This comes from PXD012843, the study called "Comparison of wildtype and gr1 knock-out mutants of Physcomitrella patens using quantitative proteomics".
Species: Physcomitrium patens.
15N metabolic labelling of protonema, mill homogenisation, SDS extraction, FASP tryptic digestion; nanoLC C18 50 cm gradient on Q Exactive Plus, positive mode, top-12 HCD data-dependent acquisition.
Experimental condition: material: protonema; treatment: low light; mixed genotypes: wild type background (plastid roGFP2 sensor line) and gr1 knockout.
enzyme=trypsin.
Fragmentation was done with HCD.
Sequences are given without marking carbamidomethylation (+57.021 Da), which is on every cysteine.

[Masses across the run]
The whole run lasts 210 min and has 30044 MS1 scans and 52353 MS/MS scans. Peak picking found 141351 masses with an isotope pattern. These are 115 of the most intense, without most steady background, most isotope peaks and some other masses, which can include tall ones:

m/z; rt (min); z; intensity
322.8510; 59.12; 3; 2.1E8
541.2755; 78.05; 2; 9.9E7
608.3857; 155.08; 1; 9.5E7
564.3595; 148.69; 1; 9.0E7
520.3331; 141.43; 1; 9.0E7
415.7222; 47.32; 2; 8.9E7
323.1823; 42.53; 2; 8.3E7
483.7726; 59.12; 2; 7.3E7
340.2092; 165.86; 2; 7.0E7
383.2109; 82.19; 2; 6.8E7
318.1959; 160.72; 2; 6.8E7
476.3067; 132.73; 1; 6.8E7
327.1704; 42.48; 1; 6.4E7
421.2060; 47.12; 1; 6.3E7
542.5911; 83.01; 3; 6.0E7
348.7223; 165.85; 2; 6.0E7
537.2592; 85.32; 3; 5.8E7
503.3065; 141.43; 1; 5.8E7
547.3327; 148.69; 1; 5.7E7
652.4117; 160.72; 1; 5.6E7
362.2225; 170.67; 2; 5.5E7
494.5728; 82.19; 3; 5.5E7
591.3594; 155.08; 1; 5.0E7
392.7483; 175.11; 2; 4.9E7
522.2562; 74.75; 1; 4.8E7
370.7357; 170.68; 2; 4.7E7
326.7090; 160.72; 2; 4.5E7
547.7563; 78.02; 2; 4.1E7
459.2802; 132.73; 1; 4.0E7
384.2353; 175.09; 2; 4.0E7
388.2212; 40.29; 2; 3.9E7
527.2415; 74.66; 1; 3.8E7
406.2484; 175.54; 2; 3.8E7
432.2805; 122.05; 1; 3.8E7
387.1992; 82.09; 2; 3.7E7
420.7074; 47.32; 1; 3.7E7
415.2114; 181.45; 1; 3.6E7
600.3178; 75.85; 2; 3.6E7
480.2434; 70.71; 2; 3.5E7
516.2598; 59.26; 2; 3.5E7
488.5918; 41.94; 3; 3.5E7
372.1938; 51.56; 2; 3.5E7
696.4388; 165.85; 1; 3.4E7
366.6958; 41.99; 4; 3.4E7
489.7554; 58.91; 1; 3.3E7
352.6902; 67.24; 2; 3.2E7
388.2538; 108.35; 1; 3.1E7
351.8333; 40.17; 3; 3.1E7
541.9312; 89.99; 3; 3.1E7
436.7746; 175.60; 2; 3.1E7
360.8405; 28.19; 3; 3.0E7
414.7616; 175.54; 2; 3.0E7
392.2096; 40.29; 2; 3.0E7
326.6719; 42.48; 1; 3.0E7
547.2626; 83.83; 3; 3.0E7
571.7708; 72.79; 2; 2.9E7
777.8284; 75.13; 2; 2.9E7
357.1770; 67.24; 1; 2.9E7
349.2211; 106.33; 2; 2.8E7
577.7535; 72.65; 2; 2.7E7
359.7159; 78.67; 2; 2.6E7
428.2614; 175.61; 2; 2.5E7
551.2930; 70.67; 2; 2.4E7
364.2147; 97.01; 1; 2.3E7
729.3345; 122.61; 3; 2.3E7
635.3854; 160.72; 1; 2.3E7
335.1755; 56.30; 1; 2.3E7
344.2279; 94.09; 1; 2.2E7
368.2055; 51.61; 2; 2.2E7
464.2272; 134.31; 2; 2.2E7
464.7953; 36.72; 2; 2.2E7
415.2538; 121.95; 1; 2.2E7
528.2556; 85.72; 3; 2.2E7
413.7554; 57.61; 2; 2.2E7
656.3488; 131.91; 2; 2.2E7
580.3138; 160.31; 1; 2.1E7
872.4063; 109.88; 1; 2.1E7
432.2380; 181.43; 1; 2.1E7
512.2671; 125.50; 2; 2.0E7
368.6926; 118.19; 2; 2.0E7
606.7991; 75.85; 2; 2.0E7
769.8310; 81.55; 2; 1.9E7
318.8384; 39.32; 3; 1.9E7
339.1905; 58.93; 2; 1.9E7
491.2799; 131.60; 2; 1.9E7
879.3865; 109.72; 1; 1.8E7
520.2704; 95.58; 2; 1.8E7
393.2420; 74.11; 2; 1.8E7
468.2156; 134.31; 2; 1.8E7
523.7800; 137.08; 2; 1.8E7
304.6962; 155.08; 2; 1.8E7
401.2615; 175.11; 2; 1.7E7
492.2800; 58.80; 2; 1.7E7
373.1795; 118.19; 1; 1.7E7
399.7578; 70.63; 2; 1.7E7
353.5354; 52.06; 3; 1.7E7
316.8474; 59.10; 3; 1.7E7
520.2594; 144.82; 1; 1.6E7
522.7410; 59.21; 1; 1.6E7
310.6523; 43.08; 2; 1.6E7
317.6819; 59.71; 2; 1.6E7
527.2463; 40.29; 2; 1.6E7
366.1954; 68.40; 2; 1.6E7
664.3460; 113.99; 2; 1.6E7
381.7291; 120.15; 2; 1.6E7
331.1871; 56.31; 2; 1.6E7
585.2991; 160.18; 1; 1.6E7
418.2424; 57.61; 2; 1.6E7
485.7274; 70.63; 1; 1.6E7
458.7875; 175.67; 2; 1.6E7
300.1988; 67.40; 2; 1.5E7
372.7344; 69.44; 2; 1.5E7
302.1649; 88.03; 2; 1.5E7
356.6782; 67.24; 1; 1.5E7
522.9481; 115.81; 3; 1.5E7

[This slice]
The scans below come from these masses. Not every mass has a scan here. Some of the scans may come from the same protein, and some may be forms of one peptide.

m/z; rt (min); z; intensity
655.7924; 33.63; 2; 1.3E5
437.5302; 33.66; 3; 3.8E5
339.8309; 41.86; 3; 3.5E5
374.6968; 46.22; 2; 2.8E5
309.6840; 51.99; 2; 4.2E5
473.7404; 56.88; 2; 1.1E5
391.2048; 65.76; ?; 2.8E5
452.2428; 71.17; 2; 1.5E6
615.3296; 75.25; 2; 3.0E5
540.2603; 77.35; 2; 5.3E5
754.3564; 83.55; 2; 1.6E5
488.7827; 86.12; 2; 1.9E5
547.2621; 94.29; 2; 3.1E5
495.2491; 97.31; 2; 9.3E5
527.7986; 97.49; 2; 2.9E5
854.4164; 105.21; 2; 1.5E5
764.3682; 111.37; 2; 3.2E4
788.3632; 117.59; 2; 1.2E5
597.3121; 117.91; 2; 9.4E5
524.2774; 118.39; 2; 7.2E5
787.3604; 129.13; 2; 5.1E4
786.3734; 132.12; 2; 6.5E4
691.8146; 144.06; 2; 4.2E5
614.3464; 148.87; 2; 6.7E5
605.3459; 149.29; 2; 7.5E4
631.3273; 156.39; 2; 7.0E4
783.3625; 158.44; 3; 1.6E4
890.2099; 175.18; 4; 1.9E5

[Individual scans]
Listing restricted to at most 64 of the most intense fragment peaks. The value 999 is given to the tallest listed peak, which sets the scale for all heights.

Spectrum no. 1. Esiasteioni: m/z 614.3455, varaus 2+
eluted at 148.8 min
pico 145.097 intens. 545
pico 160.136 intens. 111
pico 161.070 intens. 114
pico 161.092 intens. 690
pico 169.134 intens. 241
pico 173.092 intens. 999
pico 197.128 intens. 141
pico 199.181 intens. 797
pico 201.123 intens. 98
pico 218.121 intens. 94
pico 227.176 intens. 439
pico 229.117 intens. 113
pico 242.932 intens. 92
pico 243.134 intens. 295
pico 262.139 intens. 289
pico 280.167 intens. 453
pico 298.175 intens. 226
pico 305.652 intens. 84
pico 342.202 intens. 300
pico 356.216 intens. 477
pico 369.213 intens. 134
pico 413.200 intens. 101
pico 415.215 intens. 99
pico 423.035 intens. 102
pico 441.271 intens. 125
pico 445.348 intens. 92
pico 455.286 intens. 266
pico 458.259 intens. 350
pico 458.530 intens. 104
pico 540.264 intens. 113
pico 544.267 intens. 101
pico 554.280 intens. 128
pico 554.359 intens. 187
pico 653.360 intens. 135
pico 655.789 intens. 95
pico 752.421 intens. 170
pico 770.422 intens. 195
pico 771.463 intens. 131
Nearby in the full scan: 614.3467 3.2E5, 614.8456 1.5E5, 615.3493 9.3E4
What each peak is: y2 161.092, y3 262.139, y5 458.259, b2 227.176, b3 356.216, b4 455.286, b5 554.359, b7 770.422, b7-H2O 752.421, a2 199.181, internal TA-CO 145.097, internal PV-CO 169.134, internal TA 173.092, internal PV 197.128, internal VT 201.123, internal EV 229.117, internal LE 243.134, internal PVT-H2O 280.167, internal PVT 298.175, internal LEV 342.202, internal PVTA 369.213, internal VSEP 413.200, internal EVVS 415.215, internal LEVV 441.271
Shortlist: {"ILEVVSEPVTAA": "99%"}
Source protein: NAD-dependent epimerase/dehydratase domain-containing protein (LOC112280526, A0A7I4DCI4)

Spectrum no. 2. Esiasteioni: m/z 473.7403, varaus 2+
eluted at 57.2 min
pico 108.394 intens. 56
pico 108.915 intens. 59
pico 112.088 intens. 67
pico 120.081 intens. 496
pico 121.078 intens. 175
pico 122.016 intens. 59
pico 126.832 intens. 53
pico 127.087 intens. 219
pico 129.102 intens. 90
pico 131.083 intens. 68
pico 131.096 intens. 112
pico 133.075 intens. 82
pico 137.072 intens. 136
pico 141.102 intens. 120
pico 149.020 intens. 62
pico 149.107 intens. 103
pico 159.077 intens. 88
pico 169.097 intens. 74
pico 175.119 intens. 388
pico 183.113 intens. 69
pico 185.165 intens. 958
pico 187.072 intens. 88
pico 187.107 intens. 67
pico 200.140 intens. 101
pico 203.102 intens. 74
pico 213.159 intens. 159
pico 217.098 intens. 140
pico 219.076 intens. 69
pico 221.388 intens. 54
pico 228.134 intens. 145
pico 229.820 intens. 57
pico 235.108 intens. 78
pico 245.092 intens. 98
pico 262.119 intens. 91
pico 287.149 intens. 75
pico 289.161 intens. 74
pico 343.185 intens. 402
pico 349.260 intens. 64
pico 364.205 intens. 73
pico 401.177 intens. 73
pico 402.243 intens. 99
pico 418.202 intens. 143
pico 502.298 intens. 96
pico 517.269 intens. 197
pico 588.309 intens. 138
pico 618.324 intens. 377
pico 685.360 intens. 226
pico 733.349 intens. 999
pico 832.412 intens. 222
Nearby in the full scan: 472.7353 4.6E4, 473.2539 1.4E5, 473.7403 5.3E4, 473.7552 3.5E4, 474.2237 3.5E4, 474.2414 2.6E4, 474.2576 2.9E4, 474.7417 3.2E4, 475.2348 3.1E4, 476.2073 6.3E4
What each peak is: y1 175.119, y2 289.161, y3 402.243, y5 588.309, y6 685.360, y6^2 343.185, b2 262.119, b2-NH3 245.092, Imm-R-NH3 112.088, Imm-F 120.081
Shortlist: {"NFPEGLNR": "98%"}
Source protein: FMN-dependent dehydrogenase domain-containing protein (PHYPA_017046, A0A2K1JL18)

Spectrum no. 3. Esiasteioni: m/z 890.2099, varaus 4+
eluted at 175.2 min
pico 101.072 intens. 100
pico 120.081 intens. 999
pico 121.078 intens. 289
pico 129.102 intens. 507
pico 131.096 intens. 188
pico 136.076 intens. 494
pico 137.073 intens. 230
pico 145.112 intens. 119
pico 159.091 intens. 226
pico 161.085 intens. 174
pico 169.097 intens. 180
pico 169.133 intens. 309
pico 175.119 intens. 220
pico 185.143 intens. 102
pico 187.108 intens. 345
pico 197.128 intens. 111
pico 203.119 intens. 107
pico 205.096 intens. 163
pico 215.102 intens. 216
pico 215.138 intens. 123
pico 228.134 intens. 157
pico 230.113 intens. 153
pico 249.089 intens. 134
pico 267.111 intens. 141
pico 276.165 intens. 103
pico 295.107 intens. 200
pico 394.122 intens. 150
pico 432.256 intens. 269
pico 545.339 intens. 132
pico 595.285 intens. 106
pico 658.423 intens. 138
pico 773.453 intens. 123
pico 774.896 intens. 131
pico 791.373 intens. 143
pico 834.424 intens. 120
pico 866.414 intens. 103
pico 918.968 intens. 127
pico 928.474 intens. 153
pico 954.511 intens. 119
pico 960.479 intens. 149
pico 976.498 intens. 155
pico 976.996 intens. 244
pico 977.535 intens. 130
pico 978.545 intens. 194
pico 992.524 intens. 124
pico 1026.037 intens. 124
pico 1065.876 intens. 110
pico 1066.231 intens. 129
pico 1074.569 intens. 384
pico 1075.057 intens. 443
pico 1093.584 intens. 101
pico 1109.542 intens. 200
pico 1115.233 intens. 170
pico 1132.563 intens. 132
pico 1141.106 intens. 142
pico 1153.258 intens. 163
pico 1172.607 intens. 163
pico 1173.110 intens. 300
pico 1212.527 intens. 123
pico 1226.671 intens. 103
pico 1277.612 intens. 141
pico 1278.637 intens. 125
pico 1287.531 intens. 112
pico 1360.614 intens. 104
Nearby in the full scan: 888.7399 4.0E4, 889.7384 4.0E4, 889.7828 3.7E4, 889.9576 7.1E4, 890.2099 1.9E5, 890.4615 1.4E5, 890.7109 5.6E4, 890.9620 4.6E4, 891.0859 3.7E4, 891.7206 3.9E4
What each peak is: y1 175.119, y2 276.165, y4 432.256, y5 545.339, y6 658.423, y7 773.453, y16^2 918.968, y17^2 976.498, y18^2 1026.037, y19^2 1074.569, y21^2 1172.607, y25^3 954.511, y26^3 992.524, y28^3 1065.876, y30^3 1153.258, b2 215.102, b7-H2O 791.373, a2 187.108, Imm-F 120.081, Imm-Y 136.076, y17^2 iso1 976.996, y21^2 iso1 1173.110
Shortlist: {"VDFGYNLFEKPVPVDAVFNKDEM[Oxidation]IDIIGVTR selected as M+1": "90%", "VDFGYNLFEKPVPVDAVFN[Deamidated]KDEM[Oxidation]IDIIGVTR": "5%"}
Source protein: Predicted protein (LOC112287758, A9TUZ9)

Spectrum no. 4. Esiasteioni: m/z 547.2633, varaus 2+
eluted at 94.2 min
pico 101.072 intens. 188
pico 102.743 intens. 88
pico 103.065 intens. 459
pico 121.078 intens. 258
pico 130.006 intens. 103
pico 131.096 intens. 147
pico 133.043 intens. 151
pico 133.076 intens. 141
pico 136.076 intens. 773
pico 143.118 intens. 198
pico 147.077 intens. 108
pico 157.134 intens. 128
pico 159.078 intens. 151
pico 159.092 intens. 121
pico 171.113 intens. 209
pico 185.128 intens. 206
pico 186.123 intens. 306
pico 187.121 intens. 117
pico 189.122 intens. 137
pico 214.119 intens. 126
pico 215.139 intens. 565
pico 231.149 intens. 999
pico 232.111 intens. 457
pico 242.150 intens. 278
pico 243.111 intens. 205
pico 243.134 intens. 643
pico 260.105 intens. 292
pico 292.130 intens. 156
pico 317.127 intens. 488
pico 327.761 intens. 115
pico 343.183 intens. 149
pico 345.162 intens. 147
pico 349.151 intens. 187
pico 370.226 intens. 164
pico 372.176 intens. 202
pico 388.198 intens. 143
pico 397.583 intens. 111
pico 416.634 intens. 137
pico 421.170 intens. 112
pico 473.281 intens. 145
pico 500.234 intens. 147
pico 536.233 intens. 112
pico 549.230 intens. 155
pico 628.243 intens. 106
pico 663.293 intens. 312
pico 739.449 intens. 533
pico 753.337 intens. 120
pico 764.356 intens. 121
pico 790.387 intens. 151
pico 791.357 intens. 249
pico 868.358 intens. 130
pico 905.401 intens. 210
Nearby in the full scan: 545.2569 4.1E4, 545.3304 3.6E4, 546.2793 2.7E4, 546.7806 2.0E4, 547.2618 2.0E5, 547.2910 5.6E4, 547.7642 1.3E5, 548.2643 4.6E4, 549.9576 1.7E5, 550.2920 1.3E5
What each peak is: y2 189.122, b2 243.134, b3 372.176, b5 500.234, b6 663.293, b7 791.357, b8 905.401, y2-H2O 171.113, a2 215.139, internal AGY 292.130, internal GYQ 349.151, internal EAGY 421.170, Imm-Q 101.072, Imm-Y 136.076
Shortlist: {"LEEAGYQNVA": "99%"}
Source protein: Rhodanese domain-containing protein (LOC112288082, A0A2K1JYR4)

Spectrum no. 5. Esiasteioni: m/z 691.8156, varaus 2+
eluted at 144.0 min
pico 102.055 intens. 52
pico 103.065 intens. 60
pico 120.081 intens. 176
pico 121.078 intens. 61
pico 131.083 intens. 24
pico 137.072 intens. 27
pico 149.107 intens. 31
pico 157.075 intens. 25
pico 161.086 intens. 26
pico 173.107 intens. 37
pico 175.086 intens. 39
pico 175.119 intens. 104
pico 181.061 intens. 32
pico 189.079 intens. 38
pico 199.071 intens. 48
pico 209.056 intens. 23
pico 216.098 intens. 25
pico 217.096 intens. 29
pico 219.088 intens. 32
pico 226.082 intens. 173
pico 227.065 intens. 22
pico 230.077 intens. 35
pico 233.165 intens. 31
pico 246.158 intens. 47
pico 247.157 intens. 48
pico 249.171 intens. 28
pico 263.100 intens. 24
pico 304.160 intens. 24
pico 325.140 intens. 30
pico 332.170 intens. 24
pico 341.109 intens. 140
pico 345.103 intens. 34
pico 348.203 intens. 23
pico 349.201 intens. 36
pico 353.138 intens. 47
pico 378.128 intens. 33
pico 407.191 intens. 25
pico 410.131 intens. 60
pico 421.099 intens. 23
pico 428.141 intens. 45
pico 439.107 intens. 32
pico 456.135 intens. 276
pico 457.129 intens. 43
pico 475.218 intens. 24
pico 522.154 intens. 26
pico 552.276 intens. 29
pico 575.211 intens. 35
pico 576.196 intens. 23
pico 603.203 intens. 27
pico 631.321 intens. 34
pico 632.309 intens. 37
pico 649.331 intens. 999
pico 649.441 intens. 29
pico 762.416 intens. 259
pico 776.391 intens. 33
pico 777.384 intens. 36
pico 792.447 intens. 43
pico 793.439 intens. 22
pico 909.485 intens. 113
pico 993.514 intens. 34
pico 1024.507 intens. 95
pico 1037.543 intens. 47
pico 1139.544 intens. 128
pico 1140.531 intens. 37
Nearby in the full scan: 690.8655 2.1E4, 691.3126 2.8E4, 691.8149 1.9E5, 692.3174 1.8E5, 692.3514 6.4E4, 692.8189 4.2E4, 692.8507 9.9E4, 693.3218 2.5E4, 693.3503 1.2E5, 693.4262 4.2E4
What each peak is: y1 175.119, y2 304.160, y4 552.276, y5 649.331, y6 762.416, y7 909.485, y8 1024.507, y9 1139.544, y5-H2O 631.321, y5-NH3 632.309, b2-H2O 226.082, b2-NH3 227.065, b3-H2O 341.109, b4-H2O 456.135, b5-H2O 603.203, a1 102.055, a2 216.098, internal ND 230.077, internal DF 263.100, internal NDD 345.103, internal DDF 378.128, internal PTFE 475.218, Imm-F 120.081
Shortlist: {"ENDDFLPTFER": "99%"}
Source protein: Rhodanese domain-containing protein (LOC112288082, A0A2K1JYR4)

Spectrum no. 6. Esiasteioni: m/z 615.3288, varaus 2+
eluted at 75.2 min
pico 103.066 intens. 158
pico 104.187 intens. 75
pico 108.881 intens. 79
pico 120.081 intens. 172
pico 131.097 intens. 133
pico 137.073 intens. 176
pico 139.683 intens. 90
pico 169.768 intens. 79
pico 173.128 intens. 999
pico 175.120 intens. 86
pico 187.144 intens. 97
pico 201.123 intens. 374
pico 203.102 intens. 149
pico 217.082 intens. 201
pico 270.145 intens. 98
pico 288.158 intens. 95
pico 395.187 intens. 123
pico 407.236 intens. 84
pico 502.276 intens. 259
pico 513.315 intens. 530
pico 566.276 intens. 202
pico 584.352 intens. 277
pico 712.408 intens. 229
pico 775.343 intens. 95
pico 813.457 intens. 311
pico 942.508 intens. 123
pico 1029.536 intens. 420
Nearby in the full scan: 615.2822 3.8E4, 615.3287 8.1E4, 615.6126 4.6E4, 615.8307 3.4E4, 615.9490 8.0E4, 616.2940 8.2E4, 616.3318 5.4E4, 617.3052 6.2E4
What each peak is: y1 175.120, y5 513.315, y6 584.352, y7 712.408, y8 813.457, y8^2 407.236, y9 942.508, y10 1029.536, b2 201.123, b3 288.158, b3-H2O 270.145, a2 173.128, internal SE 217.082
Shortlist: {"SLSETQAPIGAR": "99%"}
Source protein: Rhodanese domain-containing protein (LOC112288082, A0A2K1JYR4)

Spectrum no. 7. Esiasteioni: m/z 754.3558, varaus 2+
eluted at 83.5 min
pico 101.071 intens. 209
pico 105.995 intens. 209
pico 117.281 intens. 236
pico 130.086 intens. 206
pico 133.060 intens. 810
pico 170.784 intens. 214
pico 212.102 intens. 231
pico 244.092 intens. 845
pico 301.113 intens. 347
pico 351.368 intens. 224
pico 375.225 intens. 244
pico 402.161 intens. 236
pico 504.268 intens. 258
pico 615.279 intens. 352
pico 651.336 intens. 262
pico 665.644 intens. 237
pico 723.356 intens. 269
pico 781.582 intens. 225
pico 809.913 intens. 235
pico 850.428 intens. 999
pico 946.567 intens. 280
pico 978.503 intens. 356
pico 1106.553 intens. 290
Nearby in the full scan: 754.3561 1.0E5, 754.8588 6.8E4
What each peak is: y3 375.225, y4 504.268, y5 651.336, y8 850.428, y9 978.503, y10 1106.553, b2 244.092, b3 301.113, b4 402.161, y1-NH3 130.086, Imm-Q 101.071
Shortlist: {"DQGTQQGAAFEVEK": "99%"}
Source protein: Uncharacterized protein (PHYPA_011735, A0A2K1K7T6)

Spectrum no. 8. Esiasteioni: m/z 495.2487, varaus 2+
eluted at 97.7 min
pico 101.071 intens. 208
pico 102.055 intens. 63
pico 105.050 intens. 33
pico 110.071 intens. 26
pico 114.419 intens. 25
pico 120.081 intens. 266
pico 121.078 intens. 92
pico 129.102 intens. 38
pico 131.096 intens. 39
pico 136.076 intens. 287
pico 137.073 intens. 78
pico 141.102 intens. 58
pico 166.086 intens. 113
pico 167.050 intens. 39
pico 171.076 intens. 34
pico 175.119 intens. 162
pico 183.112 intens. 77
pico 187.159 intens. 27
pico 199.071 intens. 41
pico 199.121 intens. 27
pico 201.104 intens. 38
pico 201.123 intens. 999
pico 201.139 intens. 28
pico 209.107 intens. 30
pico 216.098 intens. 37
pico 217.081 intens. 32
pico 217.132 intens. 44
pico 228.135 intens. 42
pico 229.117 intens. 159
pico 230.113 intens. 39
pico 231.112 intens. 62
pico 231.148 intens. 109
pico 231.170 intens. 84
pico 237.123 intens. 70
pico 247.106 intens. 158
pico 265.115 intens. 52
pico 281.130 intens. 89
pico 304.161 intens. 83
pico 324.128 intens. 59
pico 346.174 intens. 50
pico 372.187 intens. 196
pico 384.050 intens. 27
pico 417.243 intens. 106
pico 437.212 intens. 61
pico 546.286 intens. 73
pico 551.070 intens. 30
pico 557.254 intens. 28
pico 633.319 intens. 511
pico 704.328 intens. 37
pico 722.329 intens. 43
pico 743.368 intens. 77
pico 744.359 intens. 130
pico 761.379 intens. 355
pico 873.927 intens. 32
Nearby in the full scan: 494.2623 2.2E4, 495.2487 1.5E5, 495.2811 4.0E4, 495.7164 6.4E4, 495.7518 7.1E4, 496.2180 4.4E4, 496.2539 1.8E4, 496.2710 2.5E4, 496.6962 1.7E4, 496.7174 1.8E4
What each peak is: y1 175.119, y2 304.161, y3 417.243, y4 546.286, y5 633.319, y6 761.379, b2 229.117, y6-H2O 743.368, y6-H2O^2 372.187, a2 201.123, internal SE-H2O 199.071, internal QS 216.098, internal SE 217.081, Imm-Q 101.071, Imm-E 102.055
Shortlist: {"DLQSELER": "99%"}
Source protein: Predicted protein (LOC112287758, A9TUZ9)

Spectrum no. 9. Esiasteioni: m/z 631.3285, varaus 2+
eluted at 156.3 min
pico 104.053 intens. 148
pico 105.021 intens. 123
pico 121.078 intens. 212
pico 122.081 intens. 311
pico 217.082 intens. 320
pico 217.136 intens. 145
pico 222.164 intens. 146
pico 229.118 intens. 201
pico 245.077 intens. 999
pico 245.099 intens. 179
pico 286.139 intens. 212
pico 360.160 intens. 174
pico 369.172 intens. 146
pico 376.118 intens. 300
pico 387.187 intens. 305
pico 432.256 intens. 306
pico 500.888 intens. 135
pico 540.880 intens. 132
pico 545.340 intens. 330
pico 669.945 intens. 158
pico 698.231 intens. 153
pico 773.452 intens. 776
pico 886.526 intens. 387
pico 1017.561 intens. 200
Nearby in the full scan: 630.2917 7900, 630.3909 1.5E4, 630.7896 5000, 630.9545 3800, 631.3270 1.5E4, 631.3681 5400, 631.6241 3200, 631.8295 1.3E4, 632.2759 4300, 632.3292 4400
What each peak is: y4 432.256, y5 545.340, y7 773.452, y8 886.526, b2 245.077, b3 376.118, a2 217.082, internal ID 229.118, internal MID 360.160, Imm-M 104.053
Shortlist: {"DEMIDIIGVTR": "99%"}
Source protein: Predicted protein (LOC112287758, A9TUZ9)

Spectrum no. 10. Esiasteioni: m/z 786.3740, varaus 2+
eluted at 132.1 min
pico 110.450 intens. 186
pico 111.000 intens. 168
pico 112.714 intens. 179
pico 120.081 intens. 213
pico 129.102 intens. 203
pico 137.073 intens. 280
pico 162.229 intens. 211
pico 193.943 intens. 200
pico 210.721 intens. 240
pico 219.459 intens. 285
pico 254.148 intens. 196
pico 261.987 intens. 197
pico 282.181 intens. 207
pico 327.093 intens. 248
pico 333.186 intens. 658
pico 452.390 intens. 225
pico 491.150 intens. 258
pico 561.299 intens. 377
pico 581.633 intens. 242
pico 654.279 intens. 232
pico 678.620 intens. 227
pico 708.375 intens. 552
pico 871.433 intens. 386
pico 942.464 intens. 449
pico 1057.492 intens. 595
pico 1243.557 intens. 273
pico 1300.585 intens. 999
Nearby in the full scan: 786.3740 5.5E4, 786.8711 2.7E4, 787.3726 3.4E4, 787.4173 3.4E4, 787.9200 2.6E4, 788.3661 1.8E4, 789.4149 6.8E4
What each peak is: y3 333.186, y5 561.299, y6 708.375, y7 871.433, y8 942.464, y9 1057.492, y11 1243.557, y12 1300.585, b3-H2O 254.148, Imm-F 120.081
Shortlist: {"ASIGGEDAYFIDGTR": "99%"}
Source protein: Protein phosphatase (LOC112278040, A0A2K1ICB8)

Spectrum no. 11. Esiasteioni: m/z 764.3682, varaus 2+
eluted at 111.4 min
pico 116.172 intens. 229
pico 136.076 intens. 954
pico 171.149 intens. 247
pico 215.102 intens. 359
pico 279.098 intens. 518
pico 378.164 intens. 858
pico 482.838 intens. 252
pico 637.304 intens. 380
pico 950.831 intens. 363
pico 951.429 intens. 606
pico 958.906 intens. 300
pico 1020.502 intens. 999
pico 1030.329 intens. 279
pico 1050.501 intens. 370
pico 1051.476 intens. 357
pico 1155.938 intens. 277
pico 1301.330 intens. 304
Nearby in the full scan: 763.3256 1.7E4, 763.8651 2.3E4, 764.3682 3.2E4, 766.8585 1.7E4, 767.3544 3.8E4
What each peak is: y6 637.304, y9 951.429, y10 1050.501, b2 279.098, b3 378.164, internal DV 215.102, Imm-Y 136.076
Shortlist: {"YDVVVAQDGSGNFR selected as M+1": "90%"}
Source protein: Pectinesterase (LOC112287715, A0A2K1JX60)

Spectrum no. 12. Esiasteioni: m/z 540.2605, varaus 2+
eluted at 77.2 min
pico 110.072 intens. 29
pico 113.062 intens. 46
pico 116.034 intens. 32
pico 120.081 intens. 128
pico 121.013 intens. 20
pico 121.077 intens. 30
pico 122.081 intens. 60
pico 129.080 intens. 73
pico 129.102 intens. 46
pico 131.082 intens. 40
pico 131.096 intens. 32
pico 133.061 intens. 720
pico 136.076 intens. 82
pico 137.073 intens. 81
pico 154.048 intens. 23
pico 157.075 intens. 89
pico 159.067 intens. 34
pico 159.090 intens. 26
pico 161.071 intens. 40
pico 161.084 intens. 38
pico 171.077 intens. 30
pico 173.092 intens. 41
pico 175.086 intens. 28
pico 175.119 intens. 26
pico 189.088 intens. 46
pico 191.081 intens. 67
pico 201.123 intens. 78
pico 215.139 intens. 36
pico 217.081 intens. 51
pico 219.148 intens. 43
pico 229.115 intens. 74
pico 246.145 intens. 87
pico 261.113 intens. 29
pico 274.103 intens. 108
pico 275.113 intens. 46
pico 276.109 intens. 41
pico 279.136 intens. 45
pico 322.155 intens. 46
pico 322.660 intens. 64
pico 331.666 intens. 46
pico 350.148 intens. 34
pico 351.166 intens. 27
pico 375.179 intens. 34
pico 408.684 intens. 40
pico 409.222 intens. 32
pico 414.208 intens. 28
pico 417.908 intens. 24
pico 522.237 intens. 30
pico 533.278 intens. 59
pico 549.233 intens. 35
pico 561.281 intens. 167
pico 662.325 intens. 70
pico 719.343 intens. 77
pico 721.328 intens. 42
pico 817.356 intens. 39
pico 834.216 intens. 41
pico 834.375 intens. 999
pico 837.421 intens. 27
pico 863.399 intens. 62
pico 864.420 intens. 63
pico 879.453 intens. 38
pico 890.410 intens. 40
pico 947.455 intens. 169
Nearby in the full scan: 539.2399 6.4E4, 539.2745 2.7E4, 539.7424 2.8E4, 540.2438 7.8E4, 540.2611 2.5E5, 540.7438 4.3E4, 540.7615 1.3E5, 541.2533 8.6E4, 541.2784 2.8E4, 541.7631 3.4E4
What each peak is: y1 133.061, y2 246.145, b4 414.208, b5 561.281, b6 662.325, b6^2 331.666, b7 719.343, b8 834.375, b9 947.455, y1-NH3 116.034, y2-NH3 229.115, b6-H2O^2 322.660, b7-H2O^2 351.166, b8-NH3 817.356, b8-H2O^2 408.684, a5 533.278, internal TGD 274.103, Imm-F 120.081
Shortlist: {"RGEAFTGDLN": "99%"}
Source protein: Uncharacterized protein (LOC112292873, A9TKC4)

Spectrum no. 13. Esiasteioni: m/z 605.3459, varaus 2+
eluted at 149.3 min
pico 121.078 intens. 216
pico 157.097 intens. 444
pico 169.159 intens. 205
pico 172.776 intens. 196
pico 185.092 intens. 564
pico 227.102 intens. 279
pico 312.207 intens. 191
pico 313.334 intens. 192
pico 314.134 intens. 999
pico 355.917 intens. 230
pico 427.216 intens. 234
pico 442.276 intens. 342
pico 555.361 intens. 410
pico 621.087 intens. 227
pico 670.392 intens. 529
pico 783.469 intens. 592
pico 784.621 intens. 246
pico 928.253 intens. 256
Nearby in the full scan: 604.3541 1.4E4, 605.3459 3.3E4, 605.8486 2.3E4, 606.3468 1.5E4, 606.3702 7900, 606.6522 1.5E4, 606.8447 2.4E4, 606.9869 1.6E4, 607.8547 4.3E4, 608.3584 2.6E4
What each peak is: y4 442.276, y5 555.361, y6 670.392, y7 783.469, b2 185.092, b3 314.134, b4 427.216, a2 157.097, internal PE 227.102
Shortlist: {"SPEIIDLPLGR": "99%"}
Source protein: COBRA C-terminal domain-containing protein (LOC112294816, A0A2K1J2Z2)

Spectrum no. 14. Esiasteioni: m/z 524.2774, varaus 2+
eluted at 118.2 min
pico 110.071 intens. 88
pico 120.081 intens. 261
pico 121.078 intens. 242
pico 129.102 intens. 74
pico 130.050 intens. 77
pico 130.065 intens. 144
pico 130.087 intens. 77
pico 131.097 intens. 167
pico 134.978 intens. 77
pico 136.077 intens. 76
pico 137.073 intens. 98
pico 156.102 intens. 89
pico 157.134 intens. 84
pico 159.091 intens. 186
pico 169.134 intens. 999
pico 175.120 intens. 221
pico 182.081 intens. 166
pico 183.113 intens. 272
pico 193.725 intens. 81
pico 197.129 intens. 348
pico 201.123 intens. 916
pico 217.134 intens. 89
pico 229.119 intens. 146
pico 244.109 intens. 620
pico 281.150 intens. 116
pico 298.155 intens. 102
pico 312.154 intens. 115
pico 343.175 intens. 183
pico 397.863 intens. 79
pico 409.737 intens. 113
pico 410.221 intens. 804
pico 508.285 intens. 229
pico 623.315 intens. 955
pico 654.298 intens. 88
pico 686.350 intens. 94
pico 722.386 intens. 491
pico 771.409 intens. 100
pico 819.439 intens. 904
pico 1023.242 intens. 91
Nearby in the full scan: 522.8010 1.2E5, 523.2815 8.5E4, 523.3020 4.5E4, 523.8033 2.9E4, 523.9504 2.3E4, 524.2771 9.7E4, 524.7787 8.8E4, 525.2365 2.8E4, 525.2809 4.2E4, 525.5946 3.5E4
What each peak is: y1 175.120, y4 508.285, y5 623.315, y6 722.386, y7 819.439, y7^2 410.221, b2 229.119, a2 201.123, internal VP-CO 169.134, internal VP 197.129, internal PVD 312.154, Imm-F 120.081
Shortlist: {"EVPVDSVFR": "99%"}
Source protein: a variant or close relative of Predicted protein (LOC112287758, A9TUZ9)

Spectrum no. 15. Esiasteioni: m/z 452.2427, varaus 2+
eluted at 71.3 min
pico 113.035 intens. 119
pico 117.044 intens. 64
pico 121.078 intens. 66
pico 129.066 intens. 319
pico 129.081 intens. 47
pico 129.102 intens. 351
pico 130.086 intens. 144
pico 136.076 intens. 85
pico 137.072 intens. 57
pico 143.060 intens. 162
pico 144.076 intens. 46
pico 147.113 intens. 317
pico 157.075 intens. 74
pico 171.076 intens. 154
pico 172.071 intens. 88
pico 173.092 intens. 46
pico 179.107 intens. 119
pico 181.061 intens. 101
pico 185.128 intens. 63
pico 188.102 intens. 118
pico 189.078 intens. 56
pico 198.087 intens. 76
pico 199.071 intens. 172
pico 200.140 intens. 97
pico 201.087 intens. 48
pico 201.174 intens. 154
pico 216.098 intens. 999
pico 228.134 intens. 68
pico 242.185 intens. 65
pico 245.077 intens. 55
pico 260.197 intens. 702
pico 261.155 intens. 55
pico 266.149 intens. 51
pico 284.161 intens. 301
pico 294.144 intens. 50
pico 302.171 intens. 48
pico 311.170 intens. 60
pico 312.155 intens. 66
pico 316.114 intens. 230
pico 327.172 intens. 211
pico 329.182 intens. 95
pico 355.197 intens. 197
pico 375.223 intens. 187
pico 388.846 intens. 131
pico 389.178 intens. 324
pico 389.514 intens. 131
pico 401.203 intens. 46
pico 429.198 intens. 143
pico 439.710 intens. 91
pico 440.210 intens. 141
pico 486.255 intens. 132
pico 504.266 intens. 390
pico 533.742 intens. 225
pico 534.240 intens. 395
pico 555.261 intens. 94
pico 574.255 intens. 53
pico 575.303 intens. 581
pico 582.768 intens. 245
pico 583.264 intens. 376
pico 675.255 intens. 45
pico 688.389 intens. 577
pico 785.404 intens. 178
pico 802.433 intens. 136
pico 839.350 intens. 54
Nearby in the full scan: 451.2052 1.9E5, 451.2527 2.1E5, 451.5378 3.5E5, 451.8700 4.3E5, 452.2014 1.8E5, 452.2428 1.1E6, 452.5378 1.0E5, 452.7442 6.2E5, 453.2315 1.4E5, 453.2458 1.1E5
What each peak is: y1 147.113, y2 260.197, y3 375.223, y4 504.266, y5 575.303, y6 688.389, y7 802.433, b2 216.098, b3 329.182, y1-H2O 129.102, y1-NH3 130.086, y2-H2O 242.185, y4-H2O 486.255, y7-NH3 785.404, b2-H2O 198.087, b2-NH3 199.071, b3-H2O 311.170, b3-NH3 312.155, a2 188.102, internal AE-CO 173.092, internal LA 185.128, internal NL-CO 200.140, internal AE 201.087, internal NL 228.134, internal ED 245.077, internal AED 316.114, internal LAED 429.198
Shortlist: {"TNLAEDLK": "99%"}
Source protein: NAD-dependent epimerase/dehydratase domain-containing protein (LOC112280526, A0A7I4DCI4)

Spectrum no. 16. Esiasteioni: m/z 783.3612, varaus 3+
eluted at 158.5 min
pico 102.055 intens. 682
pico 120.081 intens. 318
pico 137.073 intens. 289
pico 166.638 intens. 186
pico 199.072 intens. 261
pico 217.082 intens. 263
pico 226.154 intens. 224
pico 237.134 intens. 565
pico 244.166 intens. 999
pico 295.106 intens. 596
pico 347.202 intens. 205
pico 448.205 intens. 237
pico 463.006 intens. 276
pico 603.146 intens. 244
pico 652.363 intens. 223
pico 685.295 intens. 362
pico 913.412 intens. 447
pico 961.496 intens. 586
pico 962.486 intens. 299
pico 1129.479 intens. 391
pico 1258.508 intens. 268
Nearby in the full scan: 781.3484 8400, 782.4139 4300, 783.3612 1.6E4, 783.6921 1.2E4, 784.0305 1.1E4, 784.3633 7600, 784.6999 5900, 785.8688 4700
What each peak is: y2 244.166, y9 961.496, b2 237.134, b6 685.295, b8 913.412, b10 1129.479, b11 1258.508, y2-H2O 226.154, b8-H2O^2 448.205, internal DT-H2O 199.072, internal DT 217.082, Imm-E 102.055, Imm-F 120.081
Shortlist: {"VHFGDELDTDEEGGDLDFLPK": "90%"}
Source protein: Uncharacterized protein (LOC112278401, A9RAW3)

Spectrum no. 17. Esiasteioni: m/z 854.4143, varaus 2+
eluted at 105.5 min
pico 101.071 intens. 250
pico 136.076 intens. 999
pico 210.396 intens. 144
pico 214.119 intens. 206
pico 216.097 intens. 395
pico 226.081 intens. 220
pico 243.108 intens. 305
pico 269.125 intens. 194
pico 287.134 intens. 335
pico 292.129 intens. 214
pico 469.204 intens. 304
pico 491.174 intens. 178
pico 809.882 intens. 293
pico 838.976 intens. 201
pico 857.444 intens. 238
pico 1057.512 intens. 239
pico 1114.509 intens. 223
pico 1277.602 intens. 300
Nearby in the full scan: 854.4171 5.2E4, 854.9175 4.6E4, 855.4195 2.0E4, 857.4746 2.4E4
What each peak is: b3 216.097, b4 287.134, b9 857.444, b11 1057.512, b13 1277.602, b16^2 809.882, b4-H2O 269.125, b6-H2O 469.204, internal NV 214.119, internal QN 243.108, internal YQ 292.129, Imm-Q 101.071, Imm-Y 136.076
Shortlist: {"SGAAAEKLEEAGYQNVA": "90%"}
Source protein: Rhodanese domain-containing protein (LOC112288082, A0A2K1JYR4)

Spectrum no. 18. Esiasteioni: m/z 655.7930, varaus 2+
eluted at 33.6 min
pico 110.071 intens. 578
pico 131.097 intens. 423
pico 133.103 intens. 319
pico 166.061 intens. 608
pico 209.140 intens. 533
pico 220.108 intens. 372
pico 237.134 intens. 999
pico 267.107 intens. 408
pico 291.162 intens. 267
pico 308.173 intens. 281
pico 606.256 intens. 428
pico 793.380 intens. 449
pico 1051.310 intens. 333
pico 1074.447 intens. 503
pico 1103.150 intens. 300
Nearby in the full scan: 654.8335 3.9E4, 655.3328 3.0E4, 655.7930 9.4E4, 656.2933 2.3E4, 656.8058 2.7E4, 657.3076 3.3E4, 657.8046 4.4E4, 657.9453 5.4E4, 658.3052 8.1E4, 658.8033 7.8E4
What each peak is: y10 1074.447, y11^2 606.256, b2 237.134, b3 308.173, a2 209.140, internal HE 267.107, Imm-H 110.071
Shortlist: {"VHAEGPYGHETN": "90%"}
Source protein: FAD-binding FR-type domain-containing protein (LOC112278480, A0A2K1IAC8)

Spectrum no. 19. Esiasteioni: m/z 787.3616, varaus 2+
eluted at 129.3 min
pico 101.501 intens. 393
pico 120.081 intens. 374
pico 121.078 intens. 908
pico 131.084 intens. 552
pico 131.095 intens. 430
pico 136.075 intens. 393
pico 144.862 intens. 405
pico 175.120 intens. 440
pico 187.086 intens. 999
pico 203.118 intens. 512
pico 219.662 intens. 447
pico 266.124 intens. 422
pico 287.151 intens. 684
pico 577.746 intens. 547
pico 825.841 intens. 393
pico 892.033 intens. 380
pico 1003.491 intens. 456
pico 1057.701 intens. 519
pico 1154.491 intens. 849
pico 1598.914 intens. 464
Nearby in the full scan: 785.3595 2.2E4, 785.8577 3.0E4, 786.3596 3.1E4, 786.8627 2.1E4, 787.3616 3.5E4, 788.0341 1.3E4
What each peak is: none made
Shortlist: no confident match

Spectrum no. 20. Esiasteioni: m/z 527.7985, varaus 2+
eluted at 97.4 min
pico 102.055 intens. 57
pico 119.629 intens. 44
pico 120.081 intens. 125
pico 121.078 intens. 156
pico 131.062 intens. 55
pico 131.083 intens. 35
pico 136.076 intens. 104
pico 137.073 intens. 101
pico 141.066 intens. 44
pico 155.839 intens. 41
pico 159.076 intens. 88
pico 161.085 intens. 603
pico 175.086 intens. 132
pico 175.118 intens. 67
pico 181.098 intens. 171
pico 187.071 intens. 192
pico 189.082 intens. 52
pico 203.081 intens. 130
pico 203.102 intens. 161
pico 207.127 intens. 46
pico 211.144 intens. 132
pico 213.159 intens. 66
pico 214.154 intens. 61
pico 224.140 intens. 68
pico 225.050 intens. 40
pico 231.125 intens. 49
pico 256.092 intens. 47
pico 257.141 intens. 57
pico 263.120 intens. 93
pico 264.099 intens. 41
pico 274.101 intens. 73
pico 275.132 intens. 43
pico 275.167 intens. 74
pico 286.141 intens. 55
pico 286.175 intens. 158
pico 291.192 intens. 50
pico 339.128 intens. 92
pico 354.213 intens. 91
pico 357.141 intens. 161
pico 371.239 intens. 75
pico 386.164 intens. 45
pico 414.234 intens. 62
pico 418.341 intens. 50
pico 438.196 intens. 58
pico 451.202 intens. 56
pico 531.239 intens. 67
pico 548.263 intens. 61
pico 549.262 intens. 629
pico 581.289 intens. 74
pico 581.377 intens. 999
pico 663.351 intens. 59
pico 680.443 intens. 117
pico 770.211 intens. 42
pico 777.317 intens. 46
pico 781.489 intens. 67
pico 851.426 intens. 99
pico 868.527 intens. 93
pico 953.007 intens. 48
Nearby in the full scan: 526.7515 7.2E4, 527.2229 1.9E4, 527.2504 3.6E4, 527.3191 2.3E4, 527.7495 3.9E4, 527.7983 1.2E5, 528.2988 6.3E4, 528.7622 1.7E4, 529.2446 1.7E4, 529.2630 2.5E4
What each peak is: y1 175.118, y3 371.239, y5 581.377, y5^2 291.192, y6 680.443, y7 781.489, y8 868.527, b2 187.071, b3 274.101, y3-NH3 354.213, b3-H2O 256.092, b4-H2O 357.141, a2 159.076, Imm-E 102.055
Shortlist: {"GESTVPLPVR": "99%"}
Source protein: FAD-binding FR-type domain-containing protein (LOC112278480, A0A2K1IAC8)

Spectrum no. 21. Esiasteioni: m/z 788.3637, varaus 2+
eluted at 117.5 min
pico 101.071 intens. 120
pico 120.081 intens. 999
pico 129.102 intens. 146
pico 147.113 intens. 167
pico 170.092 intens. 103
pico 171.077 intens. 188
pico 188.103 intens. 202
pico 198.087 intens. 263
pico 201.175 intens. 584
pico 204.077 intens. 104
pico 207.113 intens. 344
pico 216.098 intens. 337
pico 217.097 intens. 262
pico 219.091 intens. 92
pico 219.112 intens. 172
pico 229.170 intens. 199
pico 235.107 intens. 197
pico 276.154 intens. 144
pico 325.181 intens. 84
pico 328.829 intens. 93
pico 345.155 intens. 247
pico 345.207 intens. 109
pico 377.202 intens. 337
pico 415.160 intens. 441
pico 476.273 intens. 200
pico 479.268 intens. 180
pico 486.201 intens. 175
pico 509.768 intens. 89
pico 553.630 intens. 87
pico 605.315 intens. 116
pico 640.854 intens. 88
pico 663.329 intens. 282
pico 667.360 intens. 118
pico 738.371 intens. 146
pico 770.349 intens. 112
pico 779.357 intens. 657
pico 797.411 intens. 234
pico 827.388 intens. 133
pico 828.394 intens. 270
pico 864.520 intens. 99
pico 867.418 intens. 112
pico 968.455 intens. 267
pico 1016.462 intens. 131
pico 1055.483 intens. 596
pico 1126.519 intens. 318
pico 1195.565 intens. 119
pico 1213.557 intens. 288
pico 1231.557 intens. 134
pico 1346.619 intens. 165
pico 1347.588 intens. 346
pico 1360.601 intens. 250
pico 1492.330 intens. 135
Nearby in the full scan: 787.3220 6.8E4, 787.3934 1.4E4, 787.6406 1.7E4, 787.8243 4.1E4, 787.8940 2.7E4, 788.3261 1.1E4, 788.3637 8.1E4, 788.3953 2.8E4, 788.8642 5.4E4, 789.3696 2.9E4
What each peak is: y1 147.113, y2 276.154, y3 377.202, y4 476.273, y6 738.371, y7 867.418, y8 968.455, y9 1055.483, y10 1126.519, y11 1213.557, y12 1360.601, b2 216.098, y1-H2O 129.102, y11-H2O 1195.565, b2-H2O 198.087, b3-H2O 345.155, a1 101.071, a2 188.103, precursor-H2O^2 779.357, internal SF-CO 207.113, internal SF-H2O 217.097, internal SF 235.107, Imm-F 120.081
Shortlist: {"QSFSASTEFDVTEK": "99%"}
Source protein: a variant or close relative of Predicted protein (LOC112287758, A9TUZ9)

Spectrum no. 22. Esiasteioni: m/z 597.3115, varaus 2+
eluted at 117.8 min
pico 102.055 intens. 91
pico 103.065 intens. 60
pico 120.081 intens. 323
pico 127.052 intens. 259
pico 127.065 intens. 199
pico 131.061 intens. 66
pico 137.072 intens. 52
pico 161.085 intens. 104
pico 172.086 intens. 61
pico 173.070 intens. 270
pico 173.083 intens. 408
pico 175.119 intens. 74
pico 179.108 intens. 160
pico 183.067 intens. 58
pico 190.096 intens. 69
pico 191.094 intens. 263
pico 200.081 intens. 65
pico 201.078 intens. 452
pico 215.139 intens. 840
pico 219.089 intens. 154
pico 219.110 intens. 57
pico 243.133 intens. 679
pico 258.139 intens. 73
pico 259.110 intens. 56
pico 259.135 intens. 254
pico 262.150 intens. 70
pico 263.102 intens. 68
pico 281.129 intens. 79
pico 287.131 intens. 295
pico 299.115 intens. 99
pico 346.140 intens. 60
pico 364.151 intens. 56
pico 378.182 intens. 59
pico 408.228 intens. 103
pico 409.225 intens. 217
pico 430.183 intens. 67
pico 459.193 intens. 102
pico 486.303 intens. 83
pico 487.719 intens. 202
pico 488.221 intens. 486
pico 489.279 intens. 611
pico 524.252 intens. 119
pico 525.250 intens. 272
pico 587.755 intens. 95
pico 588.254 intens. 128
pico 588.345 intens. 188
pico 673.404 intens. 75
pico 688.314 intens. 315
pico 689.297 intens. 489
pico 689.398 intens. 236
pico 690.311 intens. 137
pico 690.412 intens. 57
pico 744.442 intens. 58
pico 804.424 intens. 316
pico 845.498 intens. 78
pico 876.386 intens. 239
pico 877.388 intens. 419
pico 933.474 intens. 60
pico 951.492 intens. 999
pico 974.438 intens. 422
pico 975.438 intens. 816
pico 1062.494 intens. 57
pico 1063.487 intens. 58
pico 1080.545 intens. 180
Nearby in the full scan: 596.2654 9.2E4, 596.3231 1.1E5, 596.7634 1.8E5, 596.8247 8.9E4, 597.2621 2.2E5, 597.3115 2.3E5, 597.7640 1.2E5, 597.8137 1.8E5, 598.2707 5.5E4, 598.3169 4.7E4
What each peak is: none made
Shortlist: unknown

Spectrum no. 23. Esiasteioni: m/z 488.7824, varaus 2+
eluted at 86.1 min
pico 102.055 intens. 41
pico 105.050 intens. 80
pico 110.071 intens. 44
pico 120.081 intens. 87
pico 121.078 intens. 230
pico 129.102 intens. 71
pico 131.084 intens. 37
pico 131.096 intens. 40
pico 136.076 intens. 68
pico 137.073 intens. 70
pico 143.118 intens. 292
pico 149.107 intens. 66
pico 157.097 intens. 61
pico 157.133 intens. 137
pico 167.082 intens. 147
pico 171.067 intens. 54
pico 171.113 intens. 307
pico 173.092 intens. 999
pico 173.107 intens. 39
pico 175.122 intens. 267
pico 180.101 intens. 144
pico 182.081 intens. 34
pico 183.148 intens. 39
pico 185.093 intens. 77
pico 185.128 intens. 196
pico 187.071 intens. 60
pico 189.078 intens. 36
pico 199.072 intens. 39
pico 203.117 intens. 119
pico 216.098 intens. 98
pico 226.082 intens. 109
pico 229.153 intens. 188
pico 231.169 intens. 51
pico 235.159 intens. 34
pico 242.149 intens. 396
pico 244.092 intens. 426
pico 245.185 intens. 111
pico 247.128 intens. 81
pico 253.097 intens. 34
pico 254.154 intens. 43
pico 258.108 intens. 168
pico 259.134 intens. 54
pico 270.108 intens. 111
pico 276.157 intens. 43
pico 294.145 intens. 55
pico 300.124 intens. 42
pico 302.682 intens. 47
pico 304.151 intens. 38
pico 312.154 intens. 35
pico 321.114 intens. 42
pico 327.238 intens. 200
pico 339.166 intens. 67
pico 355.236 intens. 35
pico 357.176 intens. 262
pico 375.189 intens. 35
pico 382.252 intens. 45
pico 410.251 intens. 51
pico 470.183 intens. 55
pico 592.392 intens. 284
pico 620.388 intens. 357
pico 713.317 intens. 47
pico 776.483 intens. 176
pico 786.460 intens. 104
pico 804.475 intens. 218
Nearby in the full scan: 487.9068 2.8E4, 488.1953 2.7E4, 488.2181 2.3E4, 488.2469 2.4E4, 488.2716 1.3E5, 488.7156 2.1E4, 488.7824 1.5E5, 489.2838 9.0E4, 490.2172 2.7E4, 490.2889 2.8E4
What each peak is: y2 173.092, y4 357.176, b4 410.251, b5^2 254.154, b6 620.388, b8 804.475, y4-H2O 339.166, b8-H2O 786.460, a6 592.392
Shortlist: {"GRPVPIPSPG": "60%"}
Source protein: NAD-dependent epimerase/dehydratase domain-containing protein (LOC112280526, A0A7I4DCI4), if the peptide is right

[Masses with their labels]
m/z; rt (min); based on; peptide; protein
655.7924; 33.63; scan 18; VHAEGPYGHETN; FAD-binding FR-type domain-containing protein (A0A2K1IAC8)
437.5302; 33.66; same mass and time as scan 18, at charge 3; VHAEGPYGHETN; FAD-binding FR-type domain-containing protein (A0A2K1IAC8)
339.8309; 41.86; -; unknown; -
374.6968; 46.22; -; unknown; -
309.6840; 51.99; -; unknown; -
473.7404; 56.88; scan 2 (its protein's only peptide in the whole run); NFPEGLNR; FMN-dependent dehydrogenase domain-containing protein (A0A2K1JL18) (rests on one peptide)
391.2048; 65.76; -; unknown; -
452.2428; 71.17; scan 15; TNLAEDLK; NAD-dependent epimerase/dehydratase domain-containing protein (A0A7I4DCI4)
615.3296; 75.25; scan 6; SLSETQAPIGAR; Rhodanese domain-containing protein (A0A2K1JYR4)
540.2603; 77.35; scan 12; RGEAFTGDLN; Uncharacterized protein (A9TKC4)
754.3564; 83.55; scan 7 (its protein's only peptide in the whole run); DQGTQQGAAFEVEK; Uncharacterized protein (A0A2K1K7T6) (rests on one peptide)
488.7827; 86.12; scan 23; GRPVPIPSPG (uncertain); NAD-dependent epimerase/dehydratase domain-containing protein (A0A7I4DCI4), if the peptide is right
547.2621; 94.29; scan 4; LEEAGYQNVA; Rhodanese domain-containing protein (A0A2K1JYR4)
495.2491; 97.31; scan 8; DLQSELER; Predicted protein (A9TUZ9)
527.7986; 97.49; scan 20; GESTVPLPVR; FAD-binding FR-type domain-containing protein (A0A2K1IAC8)
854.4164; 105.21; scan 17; SGAAAEKLEEAGYQNVA; Rhodanese domain-containing protein (A0A2K1JYR4)
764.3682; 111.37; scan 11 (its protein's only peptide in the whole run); YDVVVAQDGSGNFR selected as M+1; Pectinesterase (A0A2K1JX60) (rests on one peptide)
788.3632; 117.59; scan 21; QSFSASTEFDVTEK; a variant or close relative of Predicted protein (A9TUZ9)
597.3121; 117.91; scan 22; unknown; -
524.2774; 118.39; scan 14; EVPVDSVFR; a variant or close relative of Predicted protein (A9TUZ9)
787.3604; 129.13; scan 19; unknown; -
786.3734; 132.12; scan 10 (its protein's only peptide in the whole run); ASIGGEDAYFIDGTR; Protein phosphatase (A0A2K1ICB8) (rests on one peptide)
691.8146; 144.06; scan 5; ENDDFLPTFER; Rhodanese domain-containing protein (A0A2K1JYR4)
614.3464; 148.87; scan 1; ILEVVSEPVTAA; NAD-dependent epimerase/dehydratase domain-containing protein (A0A7I4DCI4)
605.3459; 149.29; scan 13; SPEIIDLPLGR; COBRA C-terminal domain-containing protein (A0A2K1J2Z2)
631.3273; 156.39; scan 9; DEMIDIIGVTR; Predicted protein (A9TUZ9)
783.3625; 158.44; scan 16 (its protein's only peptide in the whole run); VHFGDELDTDEEGGDLDFLPK; Uncharacterized protein (A9RAW3) (rests on one peptide)
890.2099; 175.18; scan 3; VDFGYNLFEKPVPVDAVFNKDEM[Oxidation]IDIIGVTR selected as M+1; Predicted protein (A9TUZ9)

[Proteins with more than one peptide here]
- Scans 1 and 15: 2 peptides of NAD-dependent epimerase/dehydratase domain-containing protein (LOC112280526, A0A7I4DCI4). These scans cover residues 383-390 and 414-425 of its 425 residues. Scan 23 may belong here too.
- Scans 3, 8, 9, 14 and 21: 5 peptides of Predicted protein (LOC112287758, A9TUZ9) or of its close relatives.
- Scans 4, 5, 6 and 17: 4 peptides of Rhodanese domain-containing protein (LOC112288082, A0A2K1JYR4). These scans cover residues 70-81, 158-168 and 186-202 of its 271 residues.
- Scans 18 and 20: 2 peptides of FAD-binding FR-type domain-containing protein (LOC112278480, A0A2K1IAC8). These scans cover residues 42-51 and 465-476 of its 767 residues.